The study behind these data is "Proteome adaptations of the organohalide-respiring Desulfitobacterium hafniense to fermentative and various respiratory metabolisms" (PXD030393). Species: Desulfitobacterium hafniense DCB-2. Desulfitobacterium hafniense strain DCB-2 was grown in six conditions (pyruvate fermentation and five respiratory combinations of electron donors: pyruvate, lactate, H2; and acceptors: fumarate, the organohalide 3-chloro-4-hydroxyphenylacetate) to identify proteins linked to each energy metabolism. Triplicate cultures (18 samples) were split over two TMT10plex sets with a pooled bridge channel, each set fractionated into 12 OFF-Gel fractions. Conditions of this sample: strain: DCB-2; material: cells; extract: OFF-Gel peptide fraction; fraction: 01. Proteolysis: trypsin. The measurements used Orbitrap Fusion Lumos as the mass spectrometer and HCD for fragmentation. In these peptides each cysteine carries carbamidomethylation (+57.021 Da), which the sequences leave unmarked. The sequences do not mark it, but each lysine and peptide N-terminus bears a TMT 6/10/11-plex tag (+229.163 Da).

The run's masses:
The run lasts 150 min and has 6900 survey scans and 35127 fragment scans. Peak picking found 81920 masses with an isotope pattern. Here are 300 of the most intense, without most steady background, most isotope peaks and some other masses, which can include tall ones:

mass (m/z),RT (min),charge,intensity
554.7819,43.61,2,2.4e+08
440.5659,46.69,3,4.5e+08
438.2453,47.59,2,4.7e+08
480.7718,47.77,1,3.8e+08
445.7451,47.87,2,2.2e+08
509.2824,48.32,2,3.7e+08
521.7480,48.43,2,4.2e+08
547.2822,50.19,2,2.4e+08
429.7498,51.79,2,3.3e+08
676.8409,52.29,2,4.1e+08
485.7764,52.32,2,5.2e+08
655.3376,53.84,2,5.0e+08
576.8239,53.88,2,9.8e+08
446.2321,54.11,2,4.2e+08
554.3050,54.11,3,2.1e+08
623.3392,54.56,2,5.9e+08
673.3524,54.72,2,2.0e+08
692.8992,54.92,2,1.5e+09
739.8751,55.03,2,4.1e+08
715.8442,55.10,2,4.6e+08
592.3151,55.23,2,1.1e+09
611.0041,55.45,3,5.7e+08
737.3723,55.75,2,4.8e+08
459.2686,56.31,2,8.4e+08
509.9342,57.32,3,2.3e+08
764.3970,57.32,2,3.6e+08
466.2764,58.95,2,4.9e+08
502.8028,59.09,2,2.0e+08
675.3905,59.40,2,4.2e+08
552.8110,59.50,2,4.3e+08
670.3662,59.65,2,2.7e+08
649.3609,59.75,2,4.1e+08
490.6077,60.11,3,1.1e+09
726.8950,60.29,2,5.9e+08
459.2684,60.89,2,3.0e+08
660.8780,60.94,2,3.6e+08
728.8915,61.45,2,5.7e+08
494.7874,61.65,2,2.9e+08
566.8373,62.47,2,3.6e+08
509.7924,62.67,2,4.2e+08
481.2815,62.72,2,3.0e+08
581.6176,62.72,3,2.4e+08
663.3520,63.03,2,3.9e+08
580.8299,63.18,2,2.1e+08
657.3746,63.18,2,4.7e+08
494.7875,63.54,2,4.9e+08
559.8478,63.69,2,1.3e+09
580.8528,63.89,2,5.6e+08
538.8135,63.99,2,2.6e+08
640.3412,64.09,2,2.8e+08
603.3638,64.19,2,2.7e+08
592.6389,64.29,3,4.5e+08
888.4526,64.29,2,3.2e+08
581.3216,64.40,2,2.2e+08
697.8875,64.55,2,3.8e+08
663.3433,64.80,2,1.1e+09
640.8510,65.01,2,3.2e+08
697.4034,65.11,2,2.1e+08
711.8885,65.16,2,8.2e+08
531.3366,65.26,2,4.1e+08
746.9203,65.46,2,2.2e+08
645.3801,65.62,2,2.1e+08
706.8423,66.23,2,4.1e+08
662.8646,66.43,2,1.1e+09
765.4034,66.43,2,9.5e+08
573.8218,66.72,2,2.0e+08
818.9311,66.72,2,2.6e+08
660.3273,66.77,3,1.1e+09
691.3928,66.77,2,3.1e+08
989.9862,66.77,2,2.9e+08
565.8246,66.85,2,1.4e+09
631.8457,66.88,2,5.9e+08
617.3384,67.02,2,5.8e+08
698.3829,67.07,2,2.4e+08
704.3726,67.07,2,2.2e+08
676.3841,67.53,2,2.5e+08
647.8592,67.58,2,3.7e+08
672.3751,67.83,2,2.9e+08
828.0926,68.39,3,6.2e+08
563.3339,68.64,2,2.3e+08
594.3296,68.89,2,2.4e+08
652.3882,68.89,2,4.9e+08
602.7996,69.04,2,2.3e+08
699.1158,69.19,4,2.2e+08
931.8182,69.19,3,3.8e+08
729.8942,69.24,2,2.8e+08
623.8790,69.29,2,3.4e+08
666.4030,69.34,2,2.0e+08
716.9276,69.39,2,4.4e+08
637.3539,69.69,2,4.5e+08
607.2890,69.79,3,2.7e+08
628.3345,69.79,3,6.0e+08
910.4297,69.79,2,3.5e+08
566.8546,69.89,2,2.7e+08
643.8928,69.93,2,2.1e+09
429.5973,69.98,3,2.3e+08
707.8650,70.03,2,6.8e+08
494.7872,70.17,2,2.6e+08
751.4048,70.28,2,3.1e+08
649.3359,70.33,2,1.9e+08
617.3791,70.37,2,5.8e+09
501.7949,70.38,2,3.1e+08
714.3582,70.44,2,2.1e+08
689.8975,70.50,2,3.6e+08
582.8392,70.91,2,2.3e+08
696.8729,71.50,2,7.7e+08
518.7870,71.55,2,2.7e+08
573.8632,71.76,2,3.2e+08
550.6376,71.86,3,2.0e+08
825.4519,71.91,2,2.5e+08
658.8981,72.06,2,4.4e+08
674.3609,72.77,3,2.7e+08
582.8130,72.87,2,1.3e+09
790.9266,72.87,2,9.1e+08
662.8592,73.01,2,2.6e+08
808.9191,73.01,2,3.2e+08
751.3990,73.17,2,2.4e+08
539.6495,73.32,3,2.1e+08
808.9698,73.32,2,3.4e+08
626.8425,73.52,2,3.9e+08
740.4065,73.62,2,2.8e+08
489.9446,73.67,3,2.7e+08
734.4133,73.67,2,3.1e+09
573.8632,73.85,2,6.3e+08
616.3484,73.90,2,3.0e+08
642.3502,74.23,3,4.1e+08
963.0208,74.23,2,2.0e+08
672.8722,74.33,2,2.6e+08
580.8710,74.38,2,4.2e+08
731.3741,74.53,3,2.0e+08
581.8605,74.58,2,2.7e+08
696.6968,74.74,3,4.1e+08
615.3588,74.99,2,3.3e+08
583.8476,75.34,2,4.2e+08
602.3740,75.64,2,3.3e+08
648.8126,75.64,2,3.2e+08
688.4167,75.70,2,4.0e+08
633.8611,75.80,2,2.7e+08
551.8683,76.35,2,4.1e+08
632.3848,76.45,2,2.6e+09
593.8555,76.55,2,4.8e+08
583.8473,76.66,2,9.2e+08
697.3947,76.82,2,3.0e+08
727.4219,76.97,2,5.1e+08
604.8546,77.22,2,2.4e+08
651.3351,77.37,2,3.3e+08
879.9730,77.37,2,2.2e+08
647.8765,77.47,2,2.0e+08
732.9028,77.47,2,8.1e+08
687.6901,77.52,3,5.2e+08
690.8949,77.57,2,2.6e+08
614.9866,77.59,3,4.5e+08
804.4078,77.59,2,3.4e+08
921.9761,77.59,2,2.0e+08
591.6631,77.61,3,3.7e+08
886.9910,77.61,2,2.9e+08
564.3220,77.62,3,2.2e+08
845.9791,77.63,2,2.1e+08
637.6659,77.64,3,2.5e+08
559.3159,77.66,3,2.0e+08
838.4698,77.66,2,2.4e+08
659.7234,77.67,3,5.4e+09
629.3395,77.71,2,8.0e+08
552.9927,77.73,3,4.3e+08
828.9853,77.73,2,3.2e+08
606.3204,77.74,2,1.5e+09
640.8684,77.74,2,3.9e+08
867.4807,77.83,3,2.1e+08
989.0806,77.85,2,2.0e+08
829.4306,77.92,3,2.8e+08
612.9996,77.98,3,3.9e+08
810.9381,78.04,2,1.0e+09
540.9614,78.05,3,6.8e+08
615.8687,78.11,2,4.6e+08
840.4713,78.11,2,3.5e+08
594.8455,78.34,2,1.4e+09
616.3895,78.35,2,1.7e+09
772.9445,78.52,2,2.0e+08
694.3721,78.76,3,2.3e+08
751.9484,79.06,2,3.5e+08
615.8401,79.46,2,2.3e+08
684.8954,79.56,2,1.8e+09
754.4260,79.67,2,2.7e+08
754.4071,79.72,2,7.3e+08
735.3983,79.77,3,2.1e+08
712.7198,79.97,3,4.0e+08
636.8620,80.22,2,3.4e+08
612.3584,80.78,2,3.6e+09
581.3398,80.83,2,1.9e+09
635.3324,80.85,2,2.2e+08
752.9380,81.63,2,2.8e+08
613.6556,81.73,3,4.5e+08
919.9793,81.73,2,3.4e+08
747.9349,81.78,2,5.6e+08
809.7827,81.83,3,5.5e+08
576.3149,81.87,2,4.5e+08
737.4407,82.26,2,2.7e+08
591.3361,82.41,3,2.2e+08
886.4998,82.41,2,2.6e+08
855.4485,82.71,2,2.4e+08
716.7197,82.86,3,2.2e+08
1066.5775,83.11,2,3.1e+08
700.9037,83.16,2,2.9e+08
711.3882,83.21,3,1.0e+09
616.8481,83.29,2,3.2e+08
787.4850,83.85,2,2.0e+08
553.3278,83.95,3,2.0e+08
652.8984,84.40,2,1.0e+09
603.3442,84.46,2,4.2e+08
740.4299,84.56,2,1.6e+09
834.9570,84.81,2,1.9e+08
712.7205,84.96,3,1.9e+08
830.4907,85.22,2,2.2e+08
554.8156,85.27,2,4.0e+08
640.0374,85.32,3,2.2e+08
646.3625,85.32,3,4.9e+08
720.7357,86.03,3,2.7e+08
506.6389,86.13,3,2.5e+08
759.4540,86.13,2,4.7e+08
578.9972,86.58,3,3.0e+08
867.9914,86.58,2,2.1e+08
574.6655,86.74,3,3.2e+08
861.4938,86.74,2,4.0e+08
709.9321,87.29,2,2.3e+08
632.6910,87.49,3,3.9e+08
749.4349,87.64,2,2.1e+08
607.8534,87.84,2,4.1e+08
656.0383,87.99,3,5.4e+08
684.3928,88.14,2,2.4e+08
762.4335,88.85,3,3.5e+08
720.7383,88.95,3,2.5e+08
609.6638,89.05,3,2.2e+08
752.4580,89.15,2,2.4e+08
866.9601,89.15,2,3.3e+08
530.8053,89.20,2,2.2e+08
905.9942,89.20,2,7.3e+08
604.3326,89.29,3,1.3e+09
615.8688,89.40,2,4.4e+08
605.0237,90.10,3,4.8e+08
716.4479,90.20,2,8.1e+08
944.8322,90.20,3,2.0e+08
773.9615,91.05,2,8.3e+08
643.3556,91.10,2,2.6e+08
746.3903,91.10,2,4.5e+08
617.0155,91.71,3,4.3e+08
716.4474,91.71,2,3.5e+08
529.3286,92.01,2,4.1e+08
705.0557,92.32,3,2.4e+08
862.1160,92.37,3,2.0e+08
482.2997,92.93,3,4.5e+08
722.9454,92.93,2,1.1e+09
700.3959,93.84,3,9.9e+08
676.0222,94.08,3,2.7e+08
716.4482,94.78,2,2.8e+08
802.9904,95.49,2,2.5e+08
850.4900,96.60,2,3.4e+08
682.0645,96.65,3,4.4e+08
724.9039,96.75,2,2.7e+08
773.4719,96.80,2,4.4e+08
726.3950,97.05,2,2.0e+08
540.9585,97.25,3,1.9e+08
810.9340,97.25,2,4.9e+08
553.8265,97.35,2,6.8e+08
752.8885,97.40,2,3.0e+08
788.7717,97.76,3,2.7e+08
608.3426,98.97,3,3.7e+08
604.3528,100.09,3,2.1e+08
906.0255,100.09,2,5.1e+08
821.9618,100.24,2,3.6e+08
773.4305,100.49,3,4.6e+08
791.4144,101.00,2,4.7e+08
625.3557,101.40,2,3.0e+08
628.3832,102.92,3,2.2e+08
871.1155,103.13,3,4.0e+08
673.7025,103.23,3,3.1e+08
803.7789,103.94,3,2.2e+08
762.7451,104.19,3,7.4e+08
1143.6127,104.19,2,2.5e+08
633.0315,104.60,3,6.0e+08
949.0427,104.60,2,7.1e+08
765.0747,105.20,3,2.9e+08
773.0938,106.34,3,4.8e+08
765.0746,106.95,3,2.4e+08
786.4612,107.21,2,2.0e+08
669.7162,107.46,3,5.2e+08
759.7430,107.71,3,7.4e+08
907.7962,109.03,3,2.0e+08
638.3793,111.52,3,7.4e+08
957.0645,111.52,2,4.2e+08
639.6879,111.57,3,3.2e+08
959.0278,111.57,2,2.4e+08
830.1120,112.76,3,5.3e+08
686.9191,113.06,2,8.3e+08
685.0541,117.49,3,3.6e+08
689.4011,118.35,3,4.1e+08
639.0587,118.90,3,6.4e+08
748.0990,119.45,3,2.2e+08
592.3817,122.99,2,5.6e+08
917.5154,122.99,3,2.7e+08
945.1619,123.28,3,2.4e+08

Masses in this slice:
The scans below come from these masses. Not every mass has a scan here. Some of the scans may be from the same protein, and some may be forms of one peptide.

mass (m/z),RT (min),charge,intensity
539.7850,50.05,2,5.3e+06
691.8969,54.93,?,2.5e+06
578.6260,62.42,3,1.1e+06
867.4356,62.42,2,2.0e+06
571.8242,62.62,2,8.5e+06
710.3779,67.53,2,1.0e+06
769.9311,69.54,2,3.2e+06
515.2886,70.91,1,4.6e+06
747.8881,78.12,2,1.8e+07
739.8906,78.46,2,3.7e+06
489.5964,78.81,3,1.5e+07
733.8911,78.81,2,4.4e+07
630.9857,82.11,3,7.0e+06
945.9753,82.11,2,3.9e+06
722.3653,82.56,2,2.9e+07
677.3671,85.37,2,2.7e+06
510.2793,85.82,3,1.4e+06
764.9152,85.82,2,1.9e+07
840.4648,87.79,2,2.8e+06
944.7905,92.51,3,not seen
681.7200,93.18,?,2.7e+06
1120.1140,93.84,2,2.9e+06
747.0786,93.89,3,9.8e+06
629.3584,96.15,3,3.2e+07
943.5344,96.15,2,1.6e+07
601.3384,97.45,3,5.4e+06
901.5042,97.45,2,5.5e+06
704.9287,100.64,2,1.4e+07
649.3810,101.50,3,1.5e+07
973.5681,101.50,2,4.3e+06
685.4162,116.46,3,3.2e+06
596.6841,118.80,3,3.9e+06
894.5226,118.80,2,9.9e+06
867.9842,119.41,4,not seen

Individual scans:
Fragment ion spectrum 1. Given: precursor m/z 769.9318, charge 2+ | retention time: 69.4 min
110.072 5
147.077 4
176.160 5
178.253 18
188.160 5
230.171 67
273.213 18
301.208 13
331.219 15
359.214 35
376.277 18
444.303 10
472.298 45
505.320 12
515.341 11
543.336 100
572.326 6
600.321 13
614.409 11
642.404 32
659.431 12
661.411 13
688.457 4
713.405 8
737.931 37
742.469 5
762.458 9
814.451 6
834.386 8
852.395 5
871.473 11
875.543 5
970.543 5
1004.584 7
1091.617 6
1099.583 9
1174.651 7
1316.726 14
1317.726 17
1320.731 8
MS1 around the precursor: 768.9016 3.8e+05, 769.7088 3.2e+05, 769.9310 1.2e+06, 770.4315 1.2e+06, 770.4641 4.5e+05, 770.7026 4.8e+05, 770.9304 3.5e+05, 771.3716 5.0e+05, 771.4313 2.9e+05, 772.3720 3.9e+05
Top hit: AM[+15.9949]SELTGVEK
Probability: 99%
Labelled peaks: 230.171: tag ion, 273.213: a1, 301.208: b1, 376.277: y1, 505.320: y2, 600.321: b4-CH4SO, 661.411: y4, 713.405: b5-CH4SO, 737.931: prec-CH4SO(2+), 762.458: y5, 814.451: b6-CH4SO, 871.473: b7-CH4SO, 875.543: y6, 970.543: b8-CH4SO, 1004.584: y7, 1091.617: y8, 1099.583: b9-CH4SO, 1174.651: y9-CH4SO

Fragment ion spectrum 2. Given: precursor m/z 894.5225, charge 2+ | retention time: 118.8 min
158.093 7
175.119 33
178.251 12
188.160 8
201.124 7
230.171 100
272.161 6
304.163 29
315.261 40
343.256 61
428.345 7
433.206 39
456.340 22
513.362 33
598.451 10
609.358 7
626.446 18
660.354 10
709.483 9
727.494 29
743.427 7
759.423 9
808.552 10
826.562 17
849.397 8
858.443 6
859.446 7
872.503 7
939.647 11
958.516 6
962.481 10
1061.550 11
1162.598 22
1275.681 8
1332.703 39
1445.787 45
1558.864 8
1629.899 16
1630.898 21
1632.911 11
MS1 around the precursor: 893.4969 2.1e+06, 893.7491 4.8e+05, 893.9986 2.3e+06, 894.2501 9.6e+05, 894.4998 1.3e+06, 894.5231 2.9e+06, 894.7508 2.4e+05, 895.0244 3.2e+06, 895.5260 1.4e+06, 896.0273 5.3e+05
Top hit: IIGITVLTSLDEER
Probability: 99%
Labelled peaks: 158.093: y1-NH3, 175.119: y1, 201.124: int TV, 230.171: tag ion, 272.161: int GIT, 304.163: y2, 315.261: a1, 343.256: b1, 428.345: a2, 433.206: y3, 456.340: b2, 513.362: b3, 598.451: a4, 626.446: b4, 709.483: b5-H2O, 727.494: b5, 808.552: b6-H2O, 826.562: b6, 849.397: y7, 939.647: b7, 962.481: y8, 1061.550: y9, 1162.598: y10, 1275.681: y11, 1332.703: y12, 1445.787: y13

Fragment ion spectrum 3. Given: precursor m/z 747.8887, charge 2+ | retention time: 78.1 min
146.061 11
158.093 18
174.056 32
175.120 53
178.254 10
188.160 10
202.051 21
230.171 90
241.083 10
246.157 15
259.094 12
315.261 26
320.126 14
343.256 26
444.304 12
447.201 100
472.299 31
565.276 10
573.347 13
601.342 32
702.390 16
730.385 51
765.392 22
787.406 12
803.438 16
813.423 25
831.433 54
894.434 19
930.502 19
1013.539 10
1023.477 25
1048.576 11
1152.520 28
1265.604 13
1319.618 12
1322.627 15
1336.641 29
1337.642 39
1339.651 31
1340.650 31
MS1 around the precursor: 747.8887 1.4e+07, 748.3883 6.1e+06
Top hit: LEEETVTW[+31.9898]AR
Probability: 90%
Labelled peaks: 158.093: y1-NH3, 175.120: y1, 230.171: tag ion, 241.083: int EE-H2O, 246.157: y2, 259.094: int EE, 315.261: a1, 320.126: int TW[+31.9898], 343.256: b1, 444.304: a2, 447.201: y3-NH3, 472.299: b2, 565.276: y4, 573.347: a3, 601.342: b3, 702.390: a4, 730.385: b4, 765.392: y6, 803.438: a5, 813.423: b5-H2O, 831.433: b5, 894.434: y7, 930.502: b6, 1013.539: b7-H2O, 1023.477: y8, 1152.520: y9

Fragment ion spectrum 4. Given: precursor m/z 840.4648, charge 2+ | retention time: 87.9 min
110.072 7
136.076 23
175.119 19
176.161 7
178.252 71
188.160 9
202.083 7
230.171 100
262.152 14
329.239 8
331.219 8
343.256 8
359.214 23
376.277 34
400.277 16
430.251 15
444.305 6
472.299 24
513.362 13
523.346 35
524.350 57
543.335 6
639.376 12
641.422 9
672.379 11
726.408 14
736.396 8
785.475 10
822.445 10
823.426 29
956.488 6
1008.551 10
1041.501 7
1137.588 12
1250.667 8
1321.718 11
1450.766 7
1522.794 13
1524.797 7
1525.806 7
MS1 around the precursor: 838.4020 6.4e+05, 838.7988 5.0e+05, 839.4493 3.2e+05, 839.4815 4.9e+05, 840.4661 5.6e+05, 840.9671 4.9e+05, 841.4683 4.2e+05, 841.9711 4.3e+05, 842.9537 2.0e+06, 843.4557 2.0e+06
Top hit: EALEAGSSYLVVGR
Probability: 90%
Labelled peaks: 136.076: imm Y, 175.119: y1, 230.171: tag ion, 331.219: a1, 359.214: b1, 430.251: b2, 543.335: b3, 672.379: b4, 956.488: b8-H2O, 1008.551: y10, 1137.588: y11, 1321.718: y13

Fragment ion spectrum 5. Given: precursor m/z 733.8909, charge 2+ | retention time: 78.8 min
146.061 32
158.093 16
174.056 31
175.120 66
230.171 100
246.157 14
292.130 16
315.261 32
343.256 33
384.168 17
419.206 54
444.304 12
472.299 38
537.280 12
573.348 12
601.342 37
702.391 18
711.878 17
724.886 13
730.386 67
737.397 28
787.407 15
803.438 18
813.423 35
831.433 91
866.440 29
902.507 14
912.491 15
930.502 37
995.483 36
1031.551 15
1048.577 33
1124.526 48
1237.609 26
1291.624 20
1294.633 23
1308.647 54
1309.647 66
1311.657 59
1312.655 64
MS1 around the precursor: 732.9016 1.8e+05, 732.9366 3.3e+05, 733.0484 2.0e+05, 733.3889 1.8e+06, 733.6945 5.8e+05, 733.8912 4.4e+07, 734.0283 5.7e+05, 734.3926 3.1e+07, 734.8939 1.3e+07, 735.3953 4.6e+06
Against scan 3, the neutral mass is about 28.00 Da lighter. Shared peaks include scan 3's b1, b2, b3, b4, b5, b6, y1 and y2. Moved by the same mass: scan 3's y4 to 537.280, y6 to 737.397, y7 to 866.440, y8 to 995.483, y9 to 1124.526.
Top hit: LEEETVTW[+3.9949]AR
Probability: 90%
Labelled peaks: 158.093: y1-NH3, 175.120: y1, 230.171: tag ion, 246.157: y2, 292.130: int TW[+3.9949], 315.261: a1, 343.256: b1, 419.206: y3-NH3, 444.304: a2, 472.299: b2, 537.280: y4, 573.348: a3, 601.342: b3, 702.391: a4, 724.886: prec-H2O(2+), 730.386: b4, 737.397: y6, 803.438: a5, 813.423: b5-H2O, 831.433: b5, 866.440: y7, 902.507: a6, 912.491: b6-H2O, 930.502: b6, 995.483: y8, 1031.551: b7, 1124.526: y9

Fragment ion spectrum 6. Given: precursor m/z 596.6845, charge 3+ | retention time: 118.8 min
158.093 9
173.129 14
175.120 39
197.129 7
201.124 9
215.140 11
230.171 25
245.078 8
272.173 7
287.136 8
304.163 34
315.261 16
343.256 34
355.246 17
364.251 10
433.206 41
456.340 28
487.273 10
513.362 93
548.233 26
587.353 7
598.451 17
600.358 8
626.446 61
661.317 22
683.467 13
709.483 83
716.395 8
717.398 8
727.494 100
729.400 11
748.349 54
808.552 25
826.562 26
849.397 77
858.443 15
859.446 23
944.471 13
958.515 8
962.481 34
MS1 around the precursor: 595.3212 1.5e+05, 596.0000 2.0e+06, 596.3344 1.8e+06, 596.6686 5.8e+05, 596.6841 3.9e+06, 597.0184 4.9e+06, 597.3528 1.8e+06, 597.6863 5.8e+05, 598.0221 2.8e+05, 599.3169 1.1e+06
Same neutral mass as scan 2, in a different charge state and at about the same time. The peaks in common include scan 2's b4, b5, b6, y1, y2, y3, y7 and y8.
Top hit: IIGITVLTSLDEER
Probability: 99%
Labelled peaks: 158.093: y1-NH3, 173.129: int TV-CO, 175.120: y1, 197.129: int IT-H2O, 201.124: int TV, 215.140: int IT, 230.171: tag ion, 245.078: int DE, 287.136: y2-NH3, 304.163: y2, 315.261: a1, 343.256: b1, 433.206: y3, 456.340: b2, 513.362: b3, 548.233: y4, 598.451: a4, 626.446: b4, 661.317: y5, 709.483: b5-H2O, 727.494: b5, 748.349: y6, 808.552: b6-H2O, 826.562: b6, 849.397: y7, 944.471: y8-H2O, 962.481: y8
Another precursor seems to contribute: EQLEEVLETLTPR (3+, m/z 596.00): 272.173: y2, 487.273: b2, 587.353: y5, 600.358: b3, 716.395: y6, 729.400: b4, 858.443: b5

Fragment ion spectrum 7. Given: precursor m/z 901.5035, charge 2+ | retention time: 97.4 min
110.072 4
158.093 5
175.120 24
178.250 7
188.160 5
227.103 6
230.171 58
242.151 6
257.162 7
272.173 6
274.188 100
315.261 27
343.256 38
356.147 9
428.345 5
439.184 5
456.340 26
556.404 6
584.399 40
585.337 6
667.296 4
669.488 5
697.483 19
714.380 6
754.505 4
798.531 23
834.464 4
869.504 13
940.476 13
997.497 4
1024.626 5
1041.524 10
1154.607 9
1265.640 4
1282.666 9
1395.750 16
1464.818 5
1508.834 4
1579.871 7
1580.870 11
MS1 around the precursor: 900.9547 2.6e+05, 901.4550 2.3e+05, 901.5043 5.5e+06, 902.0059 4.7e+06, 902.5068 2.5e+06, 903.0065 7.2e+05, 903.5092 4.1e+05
Top hit: IIQITPEEM[+15.9949]LDVR
Probability: 99%
Labelled peaks: 158.093: y1-NH3, 175.120: y1, 227.103: int PE, 230.171: tag ion, 242.151: int IQ, 257.162: y2-NH3, 274.188: y2, 315.261: a1, 343.256: b1, 356.147: int PEE, 428.345: a2, 456.340: b2, 556.404: a3, 584.399: b3, 585.337: y5-CH4SO, 669.488: a4, 697.483: b4, 714.380: y6-CH4SO, 798.531: b5, 869.504: prec-CH4SO(2+), 940.476: y8-CH4SO, 1024.626: b7, 1041.524: y9-CH4SO, 1154.607: y10-CH4SO, 1282.666: y11-CH4SO, 1395.750: y12-CH4SO, 1464.818: b11-CH4SO

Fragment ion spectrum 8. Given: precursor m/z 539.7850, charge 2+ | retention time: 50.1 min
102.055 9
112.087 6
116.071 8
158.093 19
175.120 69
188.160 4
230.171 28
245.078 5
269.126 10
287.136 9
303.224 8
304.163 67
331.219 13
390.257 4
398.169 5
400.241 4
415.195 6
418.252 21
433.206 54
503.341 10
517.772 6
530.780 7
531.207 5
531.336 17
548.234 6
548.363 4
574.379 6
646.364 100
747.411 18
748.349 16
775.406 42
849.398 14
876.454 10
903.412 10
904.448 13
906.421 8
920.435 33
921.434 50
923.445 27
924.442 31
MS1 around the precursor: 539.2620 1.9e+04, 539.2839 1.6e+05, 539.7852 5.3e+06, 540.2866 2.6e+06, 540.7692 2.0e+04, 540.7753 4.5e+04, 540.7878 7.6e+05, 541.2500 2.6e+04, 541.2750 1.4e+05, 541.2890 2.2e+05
Compared with scan 2, the neutral mass is about 709.48 Da lighter. Shared peaks include scan 2's y1, y2 and y3.
Top hit: TSLDEER
Probability: 99%
Labelled peaks: 102.055: imm E, 112.087: imm R-NH3, 158.093: y1-NH3, 175.120: y1, 230.171: tag ion, 245.078: int DE, 287.136: y2-NH3, 303.224: a1, 304.163: y2, 331.219: b1, 390.257: a2, 400.241: b2-H2O, 415.195: y3-H2O, 418.252: b2, 433.206: y3, 503.341: a3, 530.780: prec-H2O(2+), 531.207: y4-NH3, 531.336: b3, 548.234: y4, 646.364: b4, 747.411: a5, 748.349: y6, 775.406: b5, 876.454: a6, 904.448: b6

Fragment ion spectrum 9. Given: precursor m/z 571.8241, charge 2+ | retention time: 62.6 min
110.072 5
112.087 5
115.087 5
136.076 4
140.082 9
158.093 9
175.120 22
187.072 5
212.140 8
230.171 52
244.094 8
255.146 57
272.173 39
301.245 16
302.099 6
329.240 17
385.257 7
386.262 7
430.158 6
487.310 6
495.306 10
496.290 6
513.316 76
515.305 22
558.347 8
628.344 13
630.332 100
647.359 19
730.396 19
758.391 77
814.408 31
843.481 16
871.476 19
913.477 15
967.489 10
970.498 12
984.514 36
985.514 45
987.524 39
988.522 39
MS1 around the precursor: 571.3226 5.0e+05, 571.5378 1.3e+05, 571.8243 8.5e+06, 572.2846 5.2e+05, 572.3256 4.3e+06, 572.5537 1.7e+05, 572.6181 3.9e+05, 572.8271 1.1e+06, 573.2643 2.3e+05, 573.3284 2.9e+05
Top hit: VGEDQIPR
Probability: 99%
Labelled peaks: 112.087: imm R-NH3, 158.093: y1-NH3, 175.120: y1, 187.072: int GE, 230.171: tag ion, 244.094: int DQ, 255.146: y2-NH3, 272.173: y2, 301.245: a1, 302.099: int GED, 329.240: b1, 385.257: y3, 386.262: b2, 430.158: int GEDQ, 487.310: a3, 495.306: y4-H2O, 496.290: y4-NH3, 513.316: y4, 515.305: b3, 628.344: y5, 630.332: b4, 730.396: a5, 758.391: b5, 814.408: y7, 843.481: a6, 871.476: b6

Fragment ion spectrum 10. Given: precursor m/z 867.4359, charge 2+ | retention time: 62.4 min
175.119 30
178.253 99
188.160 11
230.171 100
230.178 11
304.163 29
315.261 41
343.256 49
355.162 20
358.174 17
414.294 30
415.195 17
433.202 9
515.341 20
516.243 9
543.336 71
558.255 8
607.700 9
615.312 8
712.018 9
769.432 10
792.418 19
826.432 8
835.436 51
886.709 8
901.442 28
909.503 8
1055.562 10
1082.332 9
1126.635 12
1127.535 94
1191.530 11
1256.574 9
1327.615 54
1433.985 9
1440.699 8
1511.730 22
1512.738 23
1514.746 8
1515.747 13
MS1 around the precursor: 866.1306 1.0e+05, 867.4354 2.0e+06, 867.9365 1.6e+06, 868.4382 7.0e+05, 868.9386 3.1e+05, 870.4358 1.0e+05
Top hit: IAEPEQGTVM[+15.9949]EER
Probability: 99%
Labelled peaks: 175.119: y1, 230.171: tag ion, 304.163: y2, 315.261: a1, 343.256: b1, 355.162: int PEQ, 414.294: b2, 415.195: y3-H2O, 433.202: y3, 515.341: a3, 516.243: y4-CH4SO, 543.336: b3, 615.312: y5-CH4SO, 769.432: b5, 835.436: prec-CH4SO(2+), 901.442: y8-CH4SO, 1055.562: b8, 1127.535: y10-CH4SO, 1191.530: y10, 1256.574: y11-CH4SO, 1327.615: y12-CH4SO

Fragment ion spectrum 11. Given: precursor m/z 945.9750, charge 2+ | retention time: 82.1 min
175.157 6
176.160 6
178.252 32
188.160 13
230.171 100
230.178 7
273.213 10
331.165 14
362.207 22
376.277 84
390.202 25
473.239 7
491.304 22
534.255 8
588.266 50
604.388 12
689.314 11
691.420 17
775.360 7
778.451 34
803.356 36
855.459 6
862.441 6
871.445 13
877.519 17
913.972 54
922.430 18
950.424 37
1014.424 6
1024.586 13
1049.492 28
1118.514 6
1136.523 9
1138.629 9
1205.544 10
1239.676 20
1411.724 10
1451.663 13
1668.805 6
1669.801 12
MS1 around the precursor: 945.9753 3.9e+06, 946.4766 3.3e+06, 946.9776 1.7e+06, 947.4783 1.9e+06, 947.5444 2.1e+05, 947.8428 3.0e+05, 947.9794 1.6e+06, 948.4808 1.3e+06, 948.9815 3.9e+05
Top hit: CM[+15.9949]DTNFVSSIDK
Probability: 99%
Labelled peaks: 230.171: tag ion, 362.207: a1, 376.277: y1, 390.202: b1, 473.239: b2-CH4SO, 491.304: y2, 588.266: b3-CH4SO, 604.388: y3, 689.314: b4-CH4SO, 691.420: y4, 778.451: y5, 803.356: b5-CH4SO, 877.519: y6, 913.972: prec-CH4SO(2+), 950.424: b6-CH4SO, 1014.424: b6, 1024.586: y7, 1049.492: b7-CH4SO, 1136.523: b8-CH4SO, 1138.629: y8, 1239.676: y9, 1451.663: b11-CH4SO

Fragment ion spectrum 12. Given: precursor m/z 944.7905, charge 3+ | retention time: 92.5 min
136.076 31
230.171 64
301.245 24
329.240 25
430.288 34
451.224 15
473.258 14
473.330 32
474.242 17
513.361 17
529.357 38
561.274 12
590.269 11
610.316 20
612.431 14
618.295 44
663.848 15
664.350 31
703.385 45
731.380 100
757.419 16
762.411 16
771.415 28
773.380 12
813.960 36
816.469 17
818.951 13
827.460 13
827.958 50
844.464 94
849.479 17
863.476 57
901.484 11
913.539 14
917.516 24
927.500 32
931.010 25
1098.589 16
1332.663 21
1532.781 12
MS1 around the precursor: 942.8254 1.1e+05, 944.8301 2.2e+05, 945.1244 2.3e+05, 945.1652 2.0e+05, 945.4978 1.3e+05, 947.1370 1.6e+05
Top hit: QDHYQYDQYTVLDTVIM[+15.9949]GNQR
Probability: 90%
Labelled peaks: 136.076: imm Y, 230.171: tag ion, 451.224: b5(2+), 473.258: b2, 474.242: y4, 590.269: b7(2+), 610.316: b3, 773.380: b4, 1098.589: y10-CH4SO

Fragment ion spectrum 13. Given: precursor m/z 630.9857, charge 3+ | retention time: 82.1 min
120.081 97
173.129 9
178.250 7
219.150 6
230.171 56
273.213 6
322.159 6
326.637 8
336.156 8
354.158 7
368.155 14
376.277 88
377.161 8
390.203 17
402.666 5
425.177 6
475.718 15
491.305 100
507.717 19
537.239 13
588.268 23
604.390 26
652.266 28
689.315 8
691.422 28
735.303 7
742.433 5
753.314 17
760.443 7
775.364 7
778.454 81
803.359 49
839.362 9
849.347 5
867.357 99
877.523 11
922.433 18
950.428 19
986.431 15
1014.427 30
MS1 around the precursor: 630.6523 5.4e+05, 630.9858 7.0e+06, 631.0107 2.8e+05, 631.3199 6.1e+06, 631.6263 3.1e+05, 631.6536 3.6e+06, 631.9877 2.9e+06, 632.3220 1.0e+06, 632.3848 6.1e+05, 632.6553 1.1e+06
The same neutral mass as scan 11, in a different charge state and at about the same time. Shared peaks include scan 11's b1, b6, y1, y2, y3, y4, y5 and y6.
Top hit: CM[+15.9949]DTNFVSSIDK
Probability: 99%
Labelled peaks: 120.081: imm F, 230.171: tag ion, 376.277: y1, 390.203: b1, 491.305: y2, 537.239: b2, 588.268: b3-CH4SO, 604.390: y3, 652.266: b3, 689.315: b4-CH4SO, 691.422: y4, 735.303: b4-H2O, 753.314: b4, 760.443: y5-H2O, 778.454: y5, 803.359: b5-CH4SO, 839.362: a5, 849.347: b5-H2O, 867.357: b5, 877.523: y6, 950.428: b6-CH4SO, 986.431: a6, 1014.427: b6

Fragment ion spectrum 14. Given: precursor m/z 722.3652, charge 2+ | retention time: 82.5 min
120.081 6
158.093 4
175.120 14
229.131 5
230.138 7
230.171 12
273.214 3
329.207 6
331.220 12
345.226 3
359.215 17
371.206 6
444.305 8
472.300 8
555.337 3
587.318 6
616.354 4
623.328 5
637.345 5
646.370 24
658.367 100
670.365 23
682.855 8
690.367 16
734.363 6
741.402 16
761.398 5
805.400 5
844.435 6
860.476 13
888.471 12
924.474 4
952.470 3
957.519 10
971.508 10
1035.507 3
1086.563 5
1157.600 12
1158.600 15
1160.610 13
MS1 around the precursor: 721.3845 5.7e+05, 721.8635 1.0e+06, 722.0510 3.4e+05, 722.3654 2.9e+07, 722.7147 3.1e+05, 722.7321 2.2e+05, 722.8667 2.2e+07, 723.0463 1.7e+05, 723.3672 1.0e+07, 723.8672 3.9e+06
Top hit: ELM[+15.9949]DAFM[+15.9949]VAR
Probability: 99%
Labelled peaks: 120.081: imm F, 158.093: y1-NH3, 175.120: y1, 229.131: y2-NH3, 230.171: tag ion, 331.220: a1, 345.226: y3, 359.215: b1, 444.305: a2, 472.300: b2, 555.337: b3-CH4SO, 646.370: y6-CH4SO, 670.365: b4-CH4SO, 690.367: prec-CH4SO(2+), 734.363: b4, 741.402: b5-CH4SO, 761.398: y7-CH4SO, 805.400: b5, 888.471: b6-CH4SO, 924.474: a6, 952.470: b6, 1035.507: b7-CH4SO

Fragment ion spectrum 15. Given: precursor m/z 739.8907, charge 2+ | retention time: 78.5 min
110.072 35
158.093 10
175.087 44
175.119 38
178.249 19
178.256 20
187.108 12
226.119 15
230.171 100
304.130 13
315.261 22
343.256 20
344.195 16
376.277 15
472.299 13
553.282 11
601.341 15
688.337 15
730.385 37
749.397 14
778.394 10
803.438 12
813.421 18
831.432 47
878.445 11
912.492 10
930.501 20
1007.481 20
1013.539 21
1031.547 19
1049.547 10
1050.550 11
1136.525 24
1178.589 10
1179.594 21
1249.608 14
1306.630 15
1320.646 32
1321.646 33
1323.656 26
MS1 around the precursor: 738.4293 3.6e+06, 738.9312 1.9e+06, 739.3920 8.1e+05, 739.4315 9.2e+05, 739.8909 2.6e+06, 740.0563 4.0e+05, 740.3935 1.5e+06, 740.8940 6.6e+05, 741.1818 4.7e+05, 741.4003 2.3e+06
Compared with scan 5, the neutral mass is about 12.00 Da heavier. Shared peaks include scan 5's b1, b2, b3, b4, b5, b6, b7 and y1. Moved by the same mass: scan 5's y6 to 749.397, y7 to 878.445, y8 to 1007.481, y9 to 1136.525.
Top hit: LEEETVTW[+15.9949]AR
Probability: 75%
Labelled peaks: 158.093: y1-NH3, 175.119: y1, 230.171: tag ion, 304.130: int TW[+15.9949], 315.261: a1, 343.256: b1, 472.299: b2, 601.341: b3, 730.385: b4, 749.397: y6, 803.438: a5, 813.421: b5-H2O, 831.432: b5, 878.445: y7, 912.492: b6-H2O, 930.501: b6, 1007.481: y8, 1013.539: b7-H2O, 1031.547: b7, 1136.525: y9

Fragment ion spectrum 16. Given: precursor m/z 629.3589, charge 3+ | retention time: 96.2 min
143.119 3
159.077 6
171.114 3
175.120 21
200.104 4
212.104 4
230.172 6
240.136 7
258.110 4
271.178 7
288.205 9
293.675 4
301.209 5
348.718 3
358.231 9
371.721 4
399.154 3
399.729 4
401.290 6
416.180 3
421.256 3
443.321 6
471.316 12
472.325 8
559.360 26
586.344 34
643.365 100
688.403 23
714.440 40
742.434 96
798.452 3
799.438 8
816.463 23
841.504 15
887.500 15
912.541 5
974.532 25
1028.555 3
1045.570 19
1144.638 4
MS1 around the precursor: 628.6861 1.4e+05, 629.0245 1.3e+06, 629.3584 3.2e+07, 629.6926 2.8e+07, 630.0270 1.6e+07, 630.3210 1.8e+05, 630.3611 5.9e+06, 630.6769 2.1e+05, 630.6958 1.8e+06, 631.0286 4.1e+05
Top hit: AGIDGVVASAQESAILR
Probability: 99%
Labelled peaks: 143.119: int GI-CO, 159.077: int AS, 171.114: int GI, 175.120: y1, 200.104: int AQ, 230.172: tag ion, 258.110: int QE, 271.178: y2-NH3, 288.205: y2, 301.209: b1, 358.231: b2, 399.729: y7-H2O(2+), 401.290: y3, 416.180: int SAQE, 443.321: a3, 471.316: b3, 472.325: y4, 559.360: y5, 586.344: b4, 643.365: b5, 688.403: y6, 714.440: a6, 742.434: b6, 798.452: y7-H2O, 799.438: y7-NH3, 816.463: y7, 841.504: b7, 887.500: y8, 912.541: b8, 974.532: y9, 1045.570: y10, 1144.638: y11

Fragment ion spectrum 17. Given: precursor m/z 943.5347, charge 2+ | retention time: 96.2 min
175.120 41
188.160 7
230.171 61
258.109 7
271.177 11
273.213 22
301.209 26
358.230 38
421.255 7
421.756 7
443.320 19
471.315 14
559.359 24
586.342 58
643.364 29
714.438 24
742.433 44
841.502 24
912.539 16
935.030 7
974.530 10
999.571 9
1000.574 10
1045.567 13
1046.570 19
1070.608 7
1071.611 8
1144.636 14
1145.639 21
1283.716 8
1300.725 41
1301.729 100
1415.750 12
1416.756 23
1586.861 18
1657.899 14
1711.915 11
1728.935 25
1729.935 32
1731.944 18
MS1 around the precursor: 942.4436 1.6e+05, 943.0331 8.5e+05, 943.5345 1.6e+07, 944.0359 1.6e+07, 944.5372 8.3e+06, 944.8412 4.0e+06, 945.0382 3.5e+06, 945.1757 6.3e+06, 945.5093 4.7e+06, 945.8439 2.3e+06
Same neutral mass as scan 16, at another charge and at about the same time. Recurring here: that scan's b6, b7, b8, y1, y5, y9, y10 and y11.
Top hit: AGIDGVVASAQESAILR
Probability: 99%
Labelled peaks: 175.120: y1, 230.171: tag ion, 258.109: int QE, 271.177: y2-NH3, 273.213: a1, 301.209: b1, 358.230: b2, 443.320: a3, 471.315: b3, 559.359: y5, 586.342: b4, 643.364: b5, 714.438: a6, 742.433: b6, 841.502: b7, 912.539: b8, 935.030: prec-NH3(2+), 974.530: y9, 999.571: b9, 1000.574: b9 M+1, 1045.567: y10, 1070.608: b10, 1071.611: b10 M+1, 1144.636: y11, 1300.725: y13, 1415.750: y14

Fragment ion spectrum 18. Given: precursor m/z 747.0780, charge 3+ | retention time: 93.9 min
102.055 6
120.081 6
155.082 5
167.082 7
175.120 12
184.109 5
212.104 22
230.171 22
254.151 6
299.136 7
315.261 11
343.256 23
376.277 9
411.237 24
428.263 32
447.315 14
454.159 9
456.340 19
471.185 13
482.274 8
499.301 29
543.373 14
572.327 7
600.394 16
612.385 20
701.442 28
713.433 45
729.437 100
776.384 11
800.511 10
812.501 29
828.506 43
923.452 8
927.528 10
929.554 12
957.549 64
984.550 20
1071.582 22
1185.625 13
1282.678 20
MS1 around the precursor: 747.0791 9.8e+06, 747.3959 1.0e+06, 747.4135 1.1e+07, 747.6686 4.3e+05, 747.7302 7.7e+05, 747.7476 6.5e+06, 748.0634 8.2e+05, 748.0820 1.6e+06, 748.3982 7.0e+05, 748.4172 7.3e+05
Top hit: ILSGEVEPNSGDVTIAPGVR
Probability: 99%
Labelled peaks: 102.055: imm E, 155.082: int PG, 175.120: y1, 184.109: int PN-CO, 212.104: int PN, 230.171: tag ion, 254.151: int PGV, 299.136: int PNS, 315.261: a1, 343.256: b1, 411.237: y4-NH3, 428.263: y4, 456.340: b2, 471.185: int PNSGD, 482.274: y5-NH3, 499.301: y5, 543.373: b3, 600.394: b4, 612.385: y6, 701.442: a5, 713.433: y7, 729.437: b5, 800.511: a6, 812.501: y8, 828.506: b6, 927.528: y9, 929.554: a7, 957.549: b7, 984.550: y10, 1071.582: y11, 1185.625: y12, 1282.678: y13

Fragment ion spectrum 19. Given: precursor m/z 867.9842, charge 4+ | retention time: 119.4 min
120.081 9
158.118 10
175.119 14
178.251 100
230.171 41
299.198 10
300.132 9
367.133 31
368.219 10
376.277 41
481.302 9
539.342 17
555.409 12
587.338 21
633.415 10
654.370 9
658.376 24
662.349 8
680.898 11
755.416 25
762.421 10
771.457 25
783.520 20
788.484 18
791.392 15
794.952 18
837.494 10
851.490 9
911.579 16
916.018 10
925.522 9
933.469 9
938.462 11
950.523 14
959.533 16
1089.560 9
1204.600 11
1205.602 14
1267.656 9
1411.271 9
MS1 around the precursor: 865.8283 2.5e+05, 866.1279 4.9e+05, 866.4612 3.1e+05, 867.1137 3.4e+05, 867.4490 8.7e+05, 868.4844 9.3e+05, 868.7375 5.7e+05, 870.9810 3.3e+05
Top hit: VLLLDQPTNHLDLESITALNNGLTDYK
Probability: 99%
Labelled peaks: 230.171: tag ion, 376.277: y1, 539.342: y2, 555.409: b3, 654.370: y3, 680.898: b10(2+), 755.416: y4, 783.520: b5, 794.952: b12(2+), 851.490: b13(2+), 911.579: b6, 916.018: b14(2+), 925.522: y6, 950.523: b15-H2O(2+), 959.533: b15(2+)

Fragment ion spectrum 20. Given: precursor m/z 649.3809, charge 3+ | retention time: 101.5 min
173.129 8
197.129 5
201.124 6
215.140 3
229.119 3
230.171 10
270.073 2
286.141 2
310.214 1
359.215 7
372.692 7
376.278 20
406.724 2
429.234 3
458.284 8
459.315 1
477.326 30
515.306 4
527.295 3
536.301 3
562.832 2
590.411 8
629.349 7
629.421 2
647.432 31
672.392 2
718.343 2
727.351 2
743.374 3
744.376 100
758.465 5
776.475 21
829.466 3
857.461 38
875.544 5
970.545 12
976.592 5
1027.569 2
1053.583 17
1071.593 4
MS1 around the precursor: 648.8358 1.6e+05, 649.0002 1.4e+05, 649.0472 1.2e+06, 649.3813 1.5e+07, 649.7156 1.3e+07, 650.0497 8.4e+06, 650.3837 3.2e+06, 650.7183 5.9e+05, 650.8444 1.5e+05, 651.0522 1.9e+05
Top hit: EVGNDILTVEGLTK
Probability: 99%
Labelled peaks: 173.129: int TV-CO, 197.129: int LT-H2O, 201.124: int TV, 215.140: int LT, 229.119: int DI, 230.171: tag ion, 286.141: int VEG, 359.215: b1, 376.278: y1, 458.284: b2, 459.315: y2-H2O, 477.326: y2, 515.306: b3, 590.411: y3, 629.349: b4, 629.421: y4-H2O, 647.432: y4, 727.351: b5-NH3, 744.376: b5, 758.465: y5-H2O, 776.475: y5, 829.466: a6, 857.461: b6, 875.544: y6, 970.545: b7, 976.592: y7, 1053.583: b8-H2O, 1071.593: b8

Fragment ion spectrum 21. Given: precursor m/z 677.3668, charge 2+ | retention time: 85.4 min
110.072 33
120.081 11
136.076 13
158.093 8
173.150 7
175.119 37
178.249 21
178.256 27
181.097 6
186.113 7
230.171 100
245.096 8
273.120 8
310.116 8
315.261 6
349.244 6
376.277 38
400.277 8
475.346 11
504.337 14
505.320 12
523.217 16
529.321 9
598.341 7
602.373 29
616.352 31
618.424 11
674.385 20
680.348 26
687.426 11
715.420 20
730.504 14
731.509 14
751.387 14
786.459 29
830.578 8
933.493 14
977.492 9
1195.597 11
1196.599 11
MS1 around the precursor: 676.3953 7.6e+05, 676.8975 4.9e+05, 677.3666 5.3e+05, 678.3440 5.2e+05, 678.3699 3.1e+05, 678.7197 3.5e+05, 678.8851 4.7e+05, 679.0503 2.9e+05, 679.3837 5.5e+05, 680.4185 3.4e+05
Top hit: FSTDAISLDR
Probability: 90%
Labelled peaks: 120.081: imm F, 158.093: y1-NH3, 175.119: y1, 230.171: tag ion, 273.120: y2-NH3, 349.244: a1, 674.385: y6, 680.348: b4, 751.387: b5, 933.493: b7-H2O, 977.492: y9

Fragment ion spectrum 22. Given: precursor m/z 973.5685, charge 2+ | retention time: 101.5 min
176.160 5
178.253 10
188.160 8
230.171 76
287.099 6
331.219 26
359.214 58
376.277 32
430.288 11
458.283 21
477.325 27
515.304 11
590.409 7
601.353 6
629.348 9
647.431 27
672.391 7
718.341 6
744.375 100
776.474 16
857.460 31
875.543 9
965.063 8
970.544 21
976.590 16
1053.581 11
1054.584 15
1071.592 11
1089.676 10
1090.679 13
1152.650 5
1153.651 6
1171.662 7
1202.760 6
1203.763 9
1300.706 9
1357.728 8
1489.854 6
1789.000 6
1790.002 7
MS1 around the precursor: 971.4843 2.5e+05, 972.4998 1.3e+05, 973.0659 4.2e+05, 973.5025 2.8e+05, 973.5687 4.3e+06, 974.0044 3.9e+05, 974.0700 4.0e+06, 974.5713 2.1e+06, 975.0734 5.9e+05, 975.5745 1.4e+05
Same neutral mass as scan 20, in a different charge state and at about the same time. The peaks in common include scan 20's b8, y1, y2, y3, y4, y5, y6 and y7.
Top hit: EVGNDILTVEGLTK
Probability: 99%
Labelled peaks: 230.171: tag ion, 287.099: int GND, 331.219: a1, 359.214: b1, 376.277: y1, 430.288: a2, 458.283: b2, 477.325: y2, 515.304: b3, 590.409: y3, 601.353: a4, 629.348: b4, 647.431: y4, 744.375: b5, 776.474: y5, 857.460: b6, 875.543: y6, 965.063: prec-NH3(2+), 970.544: b7, 976.590: y7, 1053.581: b8-H2O, 1054.584: b8-H2O M+1, 1071.592: b8, 1089.676: y8, 1152.650: b9-H2O, 1153.651: b9-H2O M+1, 1202.760: y9

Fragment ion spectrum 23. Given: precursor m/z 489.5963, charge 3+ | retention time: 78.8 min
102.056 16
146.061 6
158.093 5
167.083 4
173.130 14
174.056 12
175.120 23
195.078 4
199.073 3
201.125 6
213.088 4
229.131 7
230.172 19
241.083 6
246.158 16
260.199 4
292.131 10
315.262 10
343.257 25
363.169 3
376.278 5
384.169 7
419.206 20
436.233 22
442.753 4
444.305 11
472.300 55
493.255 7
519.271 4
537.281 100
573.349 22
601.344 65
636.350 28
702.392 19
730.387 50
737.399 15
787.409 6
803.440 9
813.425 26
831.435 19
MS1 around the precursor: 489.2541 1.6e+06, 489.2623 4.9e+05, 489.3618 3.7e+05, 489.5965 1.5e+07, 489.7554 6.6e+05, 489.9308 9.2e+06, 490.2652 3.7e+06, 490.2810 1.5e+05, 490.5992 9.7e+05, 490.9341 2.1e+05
Same neutral mass as scan 5, in a different charge state and at about the same time. The peaks in common include that scan's b2, b3, b4, b5, y1, y2, y4 and y6.
Top hit: LEEETVTW[+3.9949]AR
Probability: 90%
Labelled peaks: 102.056: imm E, 158.093: y1-NH3, 173.130: int TV-CO, 175.120: y1, 201.125: int TV, 229.131: y2-NH3, 230.172: tag ion, 246.158: y2, 292.131: int TW[+3.9949], 315.262: a1, 343.257: b1, 363.169: int TW[+3.9949]A, 419.206: y3-NH3, 436.233: y3, 444.305: a2, 472.300: b2, 519.271: y4-H2O, 537.281: y4, 573.349: a3, 601.344: b3, 636.350: y5, 702.392: a4, 730.387: b4, 737.399: y6, 803.440: a5, 813.425: b5-H2O, 831.435: b5

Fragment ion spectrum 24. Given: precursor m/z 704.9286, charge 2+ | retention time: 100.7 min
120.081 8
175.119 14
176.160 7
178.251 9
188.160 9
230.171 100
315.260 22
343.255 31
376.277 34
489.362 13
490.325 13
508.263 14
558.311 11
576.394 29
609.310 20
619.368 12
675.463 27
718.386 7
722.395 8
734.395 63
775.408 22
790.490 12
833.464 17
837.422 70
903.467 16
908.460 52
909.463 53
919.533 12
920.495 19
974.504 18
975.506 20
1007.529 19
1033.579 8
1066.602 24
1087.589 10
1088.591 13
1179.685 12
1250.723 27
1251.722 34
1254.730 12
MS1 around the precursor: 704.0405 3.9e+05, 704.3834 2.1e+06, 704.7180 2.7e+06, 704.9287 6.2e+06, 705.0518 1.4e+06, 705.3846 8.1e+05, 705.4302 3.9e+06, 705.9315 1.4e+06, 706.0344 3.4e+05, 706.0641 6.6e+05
Top hit: LFEDVSLK
Probability: 99%
Labelled peaks: 120.081: imm F, 230.171: tag ion, 315.260: a1, 343.255: b1, 376.277: y1, 489.362: y2, 490.325: b2, 576.394: y3, 619.368: b3, 675.463: y4, 734.395: b4, 790.490: y5, 833.464: b5, 919.533: y6, 920.495: b6, 1033.579: b7, 1066.602: y7

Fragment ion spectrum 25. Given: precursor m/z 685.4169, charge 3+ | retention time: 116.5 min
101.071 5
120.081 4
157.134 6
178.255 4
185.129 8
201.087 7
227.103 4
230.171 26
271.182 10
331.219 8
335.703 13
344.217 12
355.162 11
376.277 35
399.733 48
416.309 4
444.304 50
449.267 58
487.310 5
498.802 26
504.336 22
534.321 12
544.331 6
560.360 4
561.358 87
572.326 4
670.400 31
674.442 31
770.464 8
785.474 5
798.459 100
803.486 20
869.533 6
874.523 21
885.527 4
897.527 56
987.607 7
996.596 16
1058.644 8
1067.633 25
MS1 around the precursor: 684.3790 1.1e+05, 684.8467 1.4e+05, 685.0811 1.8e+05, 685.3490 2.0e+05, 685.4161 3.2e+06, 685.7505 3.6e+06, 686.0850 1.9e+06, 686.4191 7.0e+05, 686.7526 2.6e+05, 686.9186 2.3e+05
Top hit: TLPEQVVALAELGQK
Probability: 99%
Labelled peaks: 101.071: imm Q, 157.134: int AL-CO, 185.129: int AL, 201.087: int AE, 227.103: int PE, 230.171: tag ion, 331.219: b1, 355.162: int PEQ, 376.277: y1, 416.309: a2, 444.304: b2, 487.310: y2-NH3, 504.336: y2, 544.331: y3-NH3, 561.358: y3, 670.400: b4, 674.442: y4, 770.464: a5, 785.474: y5-H2O, 798.459: b5, 803.486: y5, 869.533: a6, 874.523: y6, 897.527: b6, 987.607: y7, 996.596: b7, 1058.644: y8, 1067.633: b8

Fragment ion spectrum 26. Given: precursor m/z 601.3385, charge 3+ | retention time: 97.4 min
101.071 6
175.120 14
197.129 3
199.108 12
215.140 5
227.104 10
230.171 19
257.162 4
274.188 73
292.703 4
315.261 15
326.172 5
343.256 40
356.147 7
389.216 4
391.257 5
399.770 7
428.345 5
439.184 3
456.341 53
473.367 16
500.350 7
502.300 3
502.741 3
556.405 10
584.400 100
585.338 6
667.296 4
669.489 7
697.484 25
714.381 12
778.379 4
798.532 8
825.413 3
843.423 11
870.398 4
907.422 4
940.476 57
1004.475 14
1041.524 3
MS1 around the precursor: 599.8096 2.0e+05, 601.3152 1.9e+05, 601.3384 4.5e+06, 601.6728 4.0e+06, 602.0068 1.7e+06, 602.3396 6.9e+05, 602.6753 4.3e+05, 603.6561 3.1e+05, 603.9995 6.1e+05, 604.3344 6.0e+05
The same neutral mass as scan 7, in a different charge state and at about the same time. Shared peaks include that scan's b1, b2, b3, b4, b5, y1 and y2.
Top hit: IIQITPEEM[+15.9949]LDVR
Probability: 99%
Labelled peaks: 101.071: imm Q, 175.120: y1, 197.129: int IT-H2O, 199.108: int TP, 215.140: int IT, 227.104: int PE, 230.171: tag ion, 257.162: y2-NH3, 274.188: y2, 315.261: a1, 343.256: b1, 356.147: int PEE, 389.216: y3, 428.345: a2, 456.341: b2, 502.300: y4, 502.741: y8(2+), 556.405: a3, 584.400: b3, 585.338: y5-CH4SO, 669.489: a4, 697.484: b4, 714.381: y6-CH4SO, 778.379: y6, 798.532: b5, 843.423: y7-CH4SO, 907.422: y7, 940.476: y8-CH4SO, 1004.475: y8, 1041.524: y9-CH4SO

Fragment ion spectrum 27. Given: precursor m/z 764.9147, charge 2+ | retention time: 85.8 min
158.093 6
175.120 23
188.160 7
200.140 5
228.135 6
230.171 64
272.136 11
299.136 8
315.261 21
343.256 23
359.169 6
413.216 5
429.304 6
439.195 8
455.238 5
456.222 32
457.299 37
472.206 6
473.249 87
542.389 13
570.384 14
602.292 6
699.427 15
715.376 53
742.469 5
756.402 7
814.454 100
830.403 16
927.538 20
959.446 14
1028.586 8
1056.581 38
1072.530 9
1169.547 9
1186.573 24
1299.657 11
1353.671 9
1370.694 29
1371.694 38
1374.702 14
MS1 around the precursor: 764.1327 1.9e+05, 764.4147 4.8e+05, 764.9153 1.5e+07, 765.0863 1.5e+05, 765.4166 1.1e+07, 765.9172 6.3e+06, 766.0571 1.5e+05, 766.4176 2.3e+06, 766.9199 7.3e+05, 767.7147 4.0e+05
Top hit: LNIEDIEPSNR
Probability: 99%
Labelled peaks: 158.093: y1-NH3, 175.120: y1, 200.140: int NI-CO, 228.135: int NI, 230.171: tag ion, 272.136: y2-NH3, 299.136: int PSN, 315.261: a1, 343.256: b1, 359.169: y3-NH3, 429.304: a2, 455.238: y4-H2O, 456.222: y4-NH3, 457.299: b2, 472.206: int NIED, 473.249: y4, 542.389: a3, 570.384: b3, 602.292: y5, 699.427: b4, 715.376: y6, 756.402: prec-NH3(2+), 814.454: b5, 830.403: y7, 927.538: b6, 959.446: y8, 1028.586: a7, 1056.581: b7, 1072.530: y9, 1169.547: y10-NH3, 1186.573: y10

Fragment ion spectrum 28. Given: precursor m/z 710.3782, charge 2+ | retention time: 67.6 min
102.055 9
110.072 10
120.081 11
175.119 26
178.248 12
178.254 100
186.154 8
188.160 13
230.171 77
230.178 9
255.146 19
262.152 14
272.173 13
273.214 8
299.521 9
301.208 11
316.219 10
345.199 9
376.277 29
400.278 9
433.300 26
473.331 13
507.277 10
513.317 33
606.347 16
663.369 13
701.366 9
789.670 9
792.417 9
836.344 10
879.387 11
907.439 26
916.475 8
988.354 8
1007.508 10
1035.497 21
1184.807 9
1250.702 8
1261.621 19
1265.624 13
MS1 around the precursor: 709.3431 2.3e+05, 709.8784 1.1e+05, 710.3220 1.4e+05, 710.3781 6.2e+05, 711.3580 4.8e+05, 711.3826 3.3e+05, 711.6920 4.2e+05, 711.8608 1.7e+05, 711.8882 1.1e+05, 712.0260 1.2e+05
Compared with scan 9, this peptide measures about 277.11 Da heavier. Shared peaks include that scan's y1, y2 and y4. Shifted by that mass: scan 9's b1 to 606.347 (b4 here), b2 to 663.369 (b5 here), b3 to 792.417 (b6 here), b4 to 907.439 (b7 here), b5 to 1035.497 (b8 here).
Top hit: GGYVGEDQIPR
Probability: 99%
Labelled peaks: 102.055: imm E, 175.119: y1, 230.171: tag ion, 255.146: y2-NH3, 272.173: y2, 316.219: a2, 507.277: b3, 513.317: y4, 606.347: b4, 663.369: b5, 701.366: prec-H2O(2+), 792.417: b6, 907.439: b7, 1007.508: a8, 1035.497: b8

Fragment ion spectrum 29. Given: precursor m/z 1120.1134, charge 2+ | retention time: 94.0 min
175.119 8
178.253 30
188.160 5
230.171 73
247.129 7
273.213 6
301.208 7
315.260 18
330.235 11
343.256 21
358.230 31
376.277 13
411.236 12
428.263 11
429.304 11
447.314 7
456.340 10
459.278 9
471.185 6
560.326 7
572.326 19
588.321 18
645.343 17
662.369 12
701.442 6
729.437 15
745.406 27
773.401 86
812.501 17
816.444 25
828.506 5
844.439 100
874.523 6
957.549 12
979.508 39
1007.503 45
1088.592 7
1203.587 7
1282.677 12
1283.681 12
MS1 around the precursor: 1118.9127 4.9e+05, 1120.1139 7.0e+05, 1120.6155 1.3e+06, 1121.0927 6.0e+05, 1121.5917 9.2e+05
Same neutral mass as scan 18, in a different charge state and at about the same time. Shared peaks include that scan's b2, b5, b6, b7, y1, y4, y8 and y13.
Top hit: ILSGEVEPNSGDVTIAPGVR
Probability: 90%
Labelled peaks: 175.119: y1, 230.171: tag ion, 315.260: a1, 343.256: b1, 411.236: y4-NH3, 428.263: y4, 456.340: b2, 701.442: a5, 729.437: b5, 812.501: y8, 828.506: b6, 957.549: b7, 1282.677: y13, 1283.681: y13 M+1

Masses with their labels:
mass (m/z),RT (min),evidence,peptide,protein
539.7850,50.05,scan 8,TSLDEER,pyrF
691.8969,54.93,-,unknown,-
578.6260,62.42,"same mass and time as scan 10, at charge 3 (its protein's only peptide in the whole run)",IAEPEQGTVM[+15.9949]EER,Beta-lactamase (B8G0T1) (rests on one peptide)
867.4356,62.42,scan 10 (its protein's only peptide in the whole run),IAEPEQGTVM[+15.9949]EER,Beta-lactamase (B8G0T1) (rests on one peptide)
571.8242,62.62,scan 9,VGEDQIPR,menB
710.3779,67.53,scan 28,GGYVGEDQIPR,menB
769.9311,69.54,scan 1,AM[+15.9949]SELTGVEK,ABC transporter related (B8FP85)
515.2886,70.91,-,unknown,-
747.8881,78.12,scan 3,LEEETVTW[+31.9898]AR,menB
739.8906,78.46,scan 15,LEEETVTW[+15.9949]AR (uncertain),"menB, if the peptide is right"
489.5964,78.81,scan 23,LEEETVTW[+3.9949]AR,menB
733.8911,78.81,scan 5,LEEETVTW[+3.9949]AR,menB
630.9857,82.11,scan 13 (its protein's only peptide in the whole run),CM[+15.9949]DTNFVSSIDK,Uncharacterized protein (B8FQX0) (rests on one peptide)
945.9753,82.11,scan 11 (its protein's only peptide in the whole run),CM[+15.9949]DTNFVSSIDK,Uncharacterized protein (B8FQX0) (rests on one peptide)
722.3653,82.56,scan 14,ELM[+15.9949]DAFM[+15.9949]VAR,menB
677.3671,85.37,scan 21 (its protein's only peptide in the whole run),FSTDAISLDR,Uroporphyrinogen decarboxylase (URO-D) domain-containing protein (B8FQI1) (rests on one peptide)
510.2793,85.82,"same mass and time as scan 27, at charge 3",LNIEDIEPSNR,ABC transporter related (B8FP85)
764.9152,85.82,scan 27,LNIEDIEPSNR,ABC transporter related (B8FP85)
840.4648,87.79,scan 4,EALEAGSSYLVVGR,pyrF
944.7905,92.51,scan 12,QDHYQYDQYTVLDTVIM[+15.9949]GNQR,ABC transporter related (B8FP85)
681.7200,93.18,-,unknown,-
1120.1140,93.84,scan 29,ILSGEVEPNSGDVTIAPGVR,ABC transporter related (B8FP85)
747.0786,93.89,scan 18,ILSGEVEPNSGDVTIAPGVR,ABC transporter related (B8FP85)
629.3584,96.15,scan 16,AGIDGVVASAQESAILR,pyrF
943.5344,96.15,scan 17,AGIDGVVASAQESAILR,pyrF
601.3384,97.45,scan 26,IIQITPEEM[+15.9949]LDVR,ABC transporter related (B8FP85)
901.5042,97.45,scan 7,IIQITPEEM[+15.9949]LDVR,ABC transporter related (B8FP85)
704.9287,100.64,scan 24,LFEDVSLK,ABC transporter related (B8FP85)
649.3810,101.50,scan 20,EVGNDILTVEGLTK,ABC transporter related (B8FP85)
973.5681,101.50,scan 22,EVGNDILTVEGLTK,ABC transporter related (B8FP85)
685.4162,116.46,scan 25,TLPEQVVALAELGQK,pyrF
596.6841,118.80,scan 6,IIGITVLTSLDEER,pyrF
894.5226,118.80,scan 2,IIGITVLTSLDEER,pyrF
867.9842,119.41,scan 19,VLLLDQPTNHLDLESITALNNGLTDYK,ABC transporter related (B8FP85)

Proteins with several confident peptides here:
- Scans 1, 7, 12, 18, 19, 20, 22, 24, 26, 27 and 29: 8 peptides of ABC transporter related (Dhaf_1560, B8FP85). These scans cover residues 40-47, 70-89, 95-115, 176-185, 316-326, 338-351, 483-509 and 529-541 of its 554 residues.
- Scans 2, 4, 6, 8, 16, 17 and 25: 5 peptides of Orotidine 5'-phosphate decarboxylase (pyrF, B8FT07). These scans cover residues 126-139, 149-180 and 212-225 of its 242 residues.
- Scans 3, 5, 9, 14, 23 and 28: 4 peptides of 1,4-dihydroxy-2-naphthoyl-CoA synthase (menB, B8FTZ0). These scans cover residues 44-53, 89-99 and 204-213 of its 279 residues. Scan 15 may belong here too.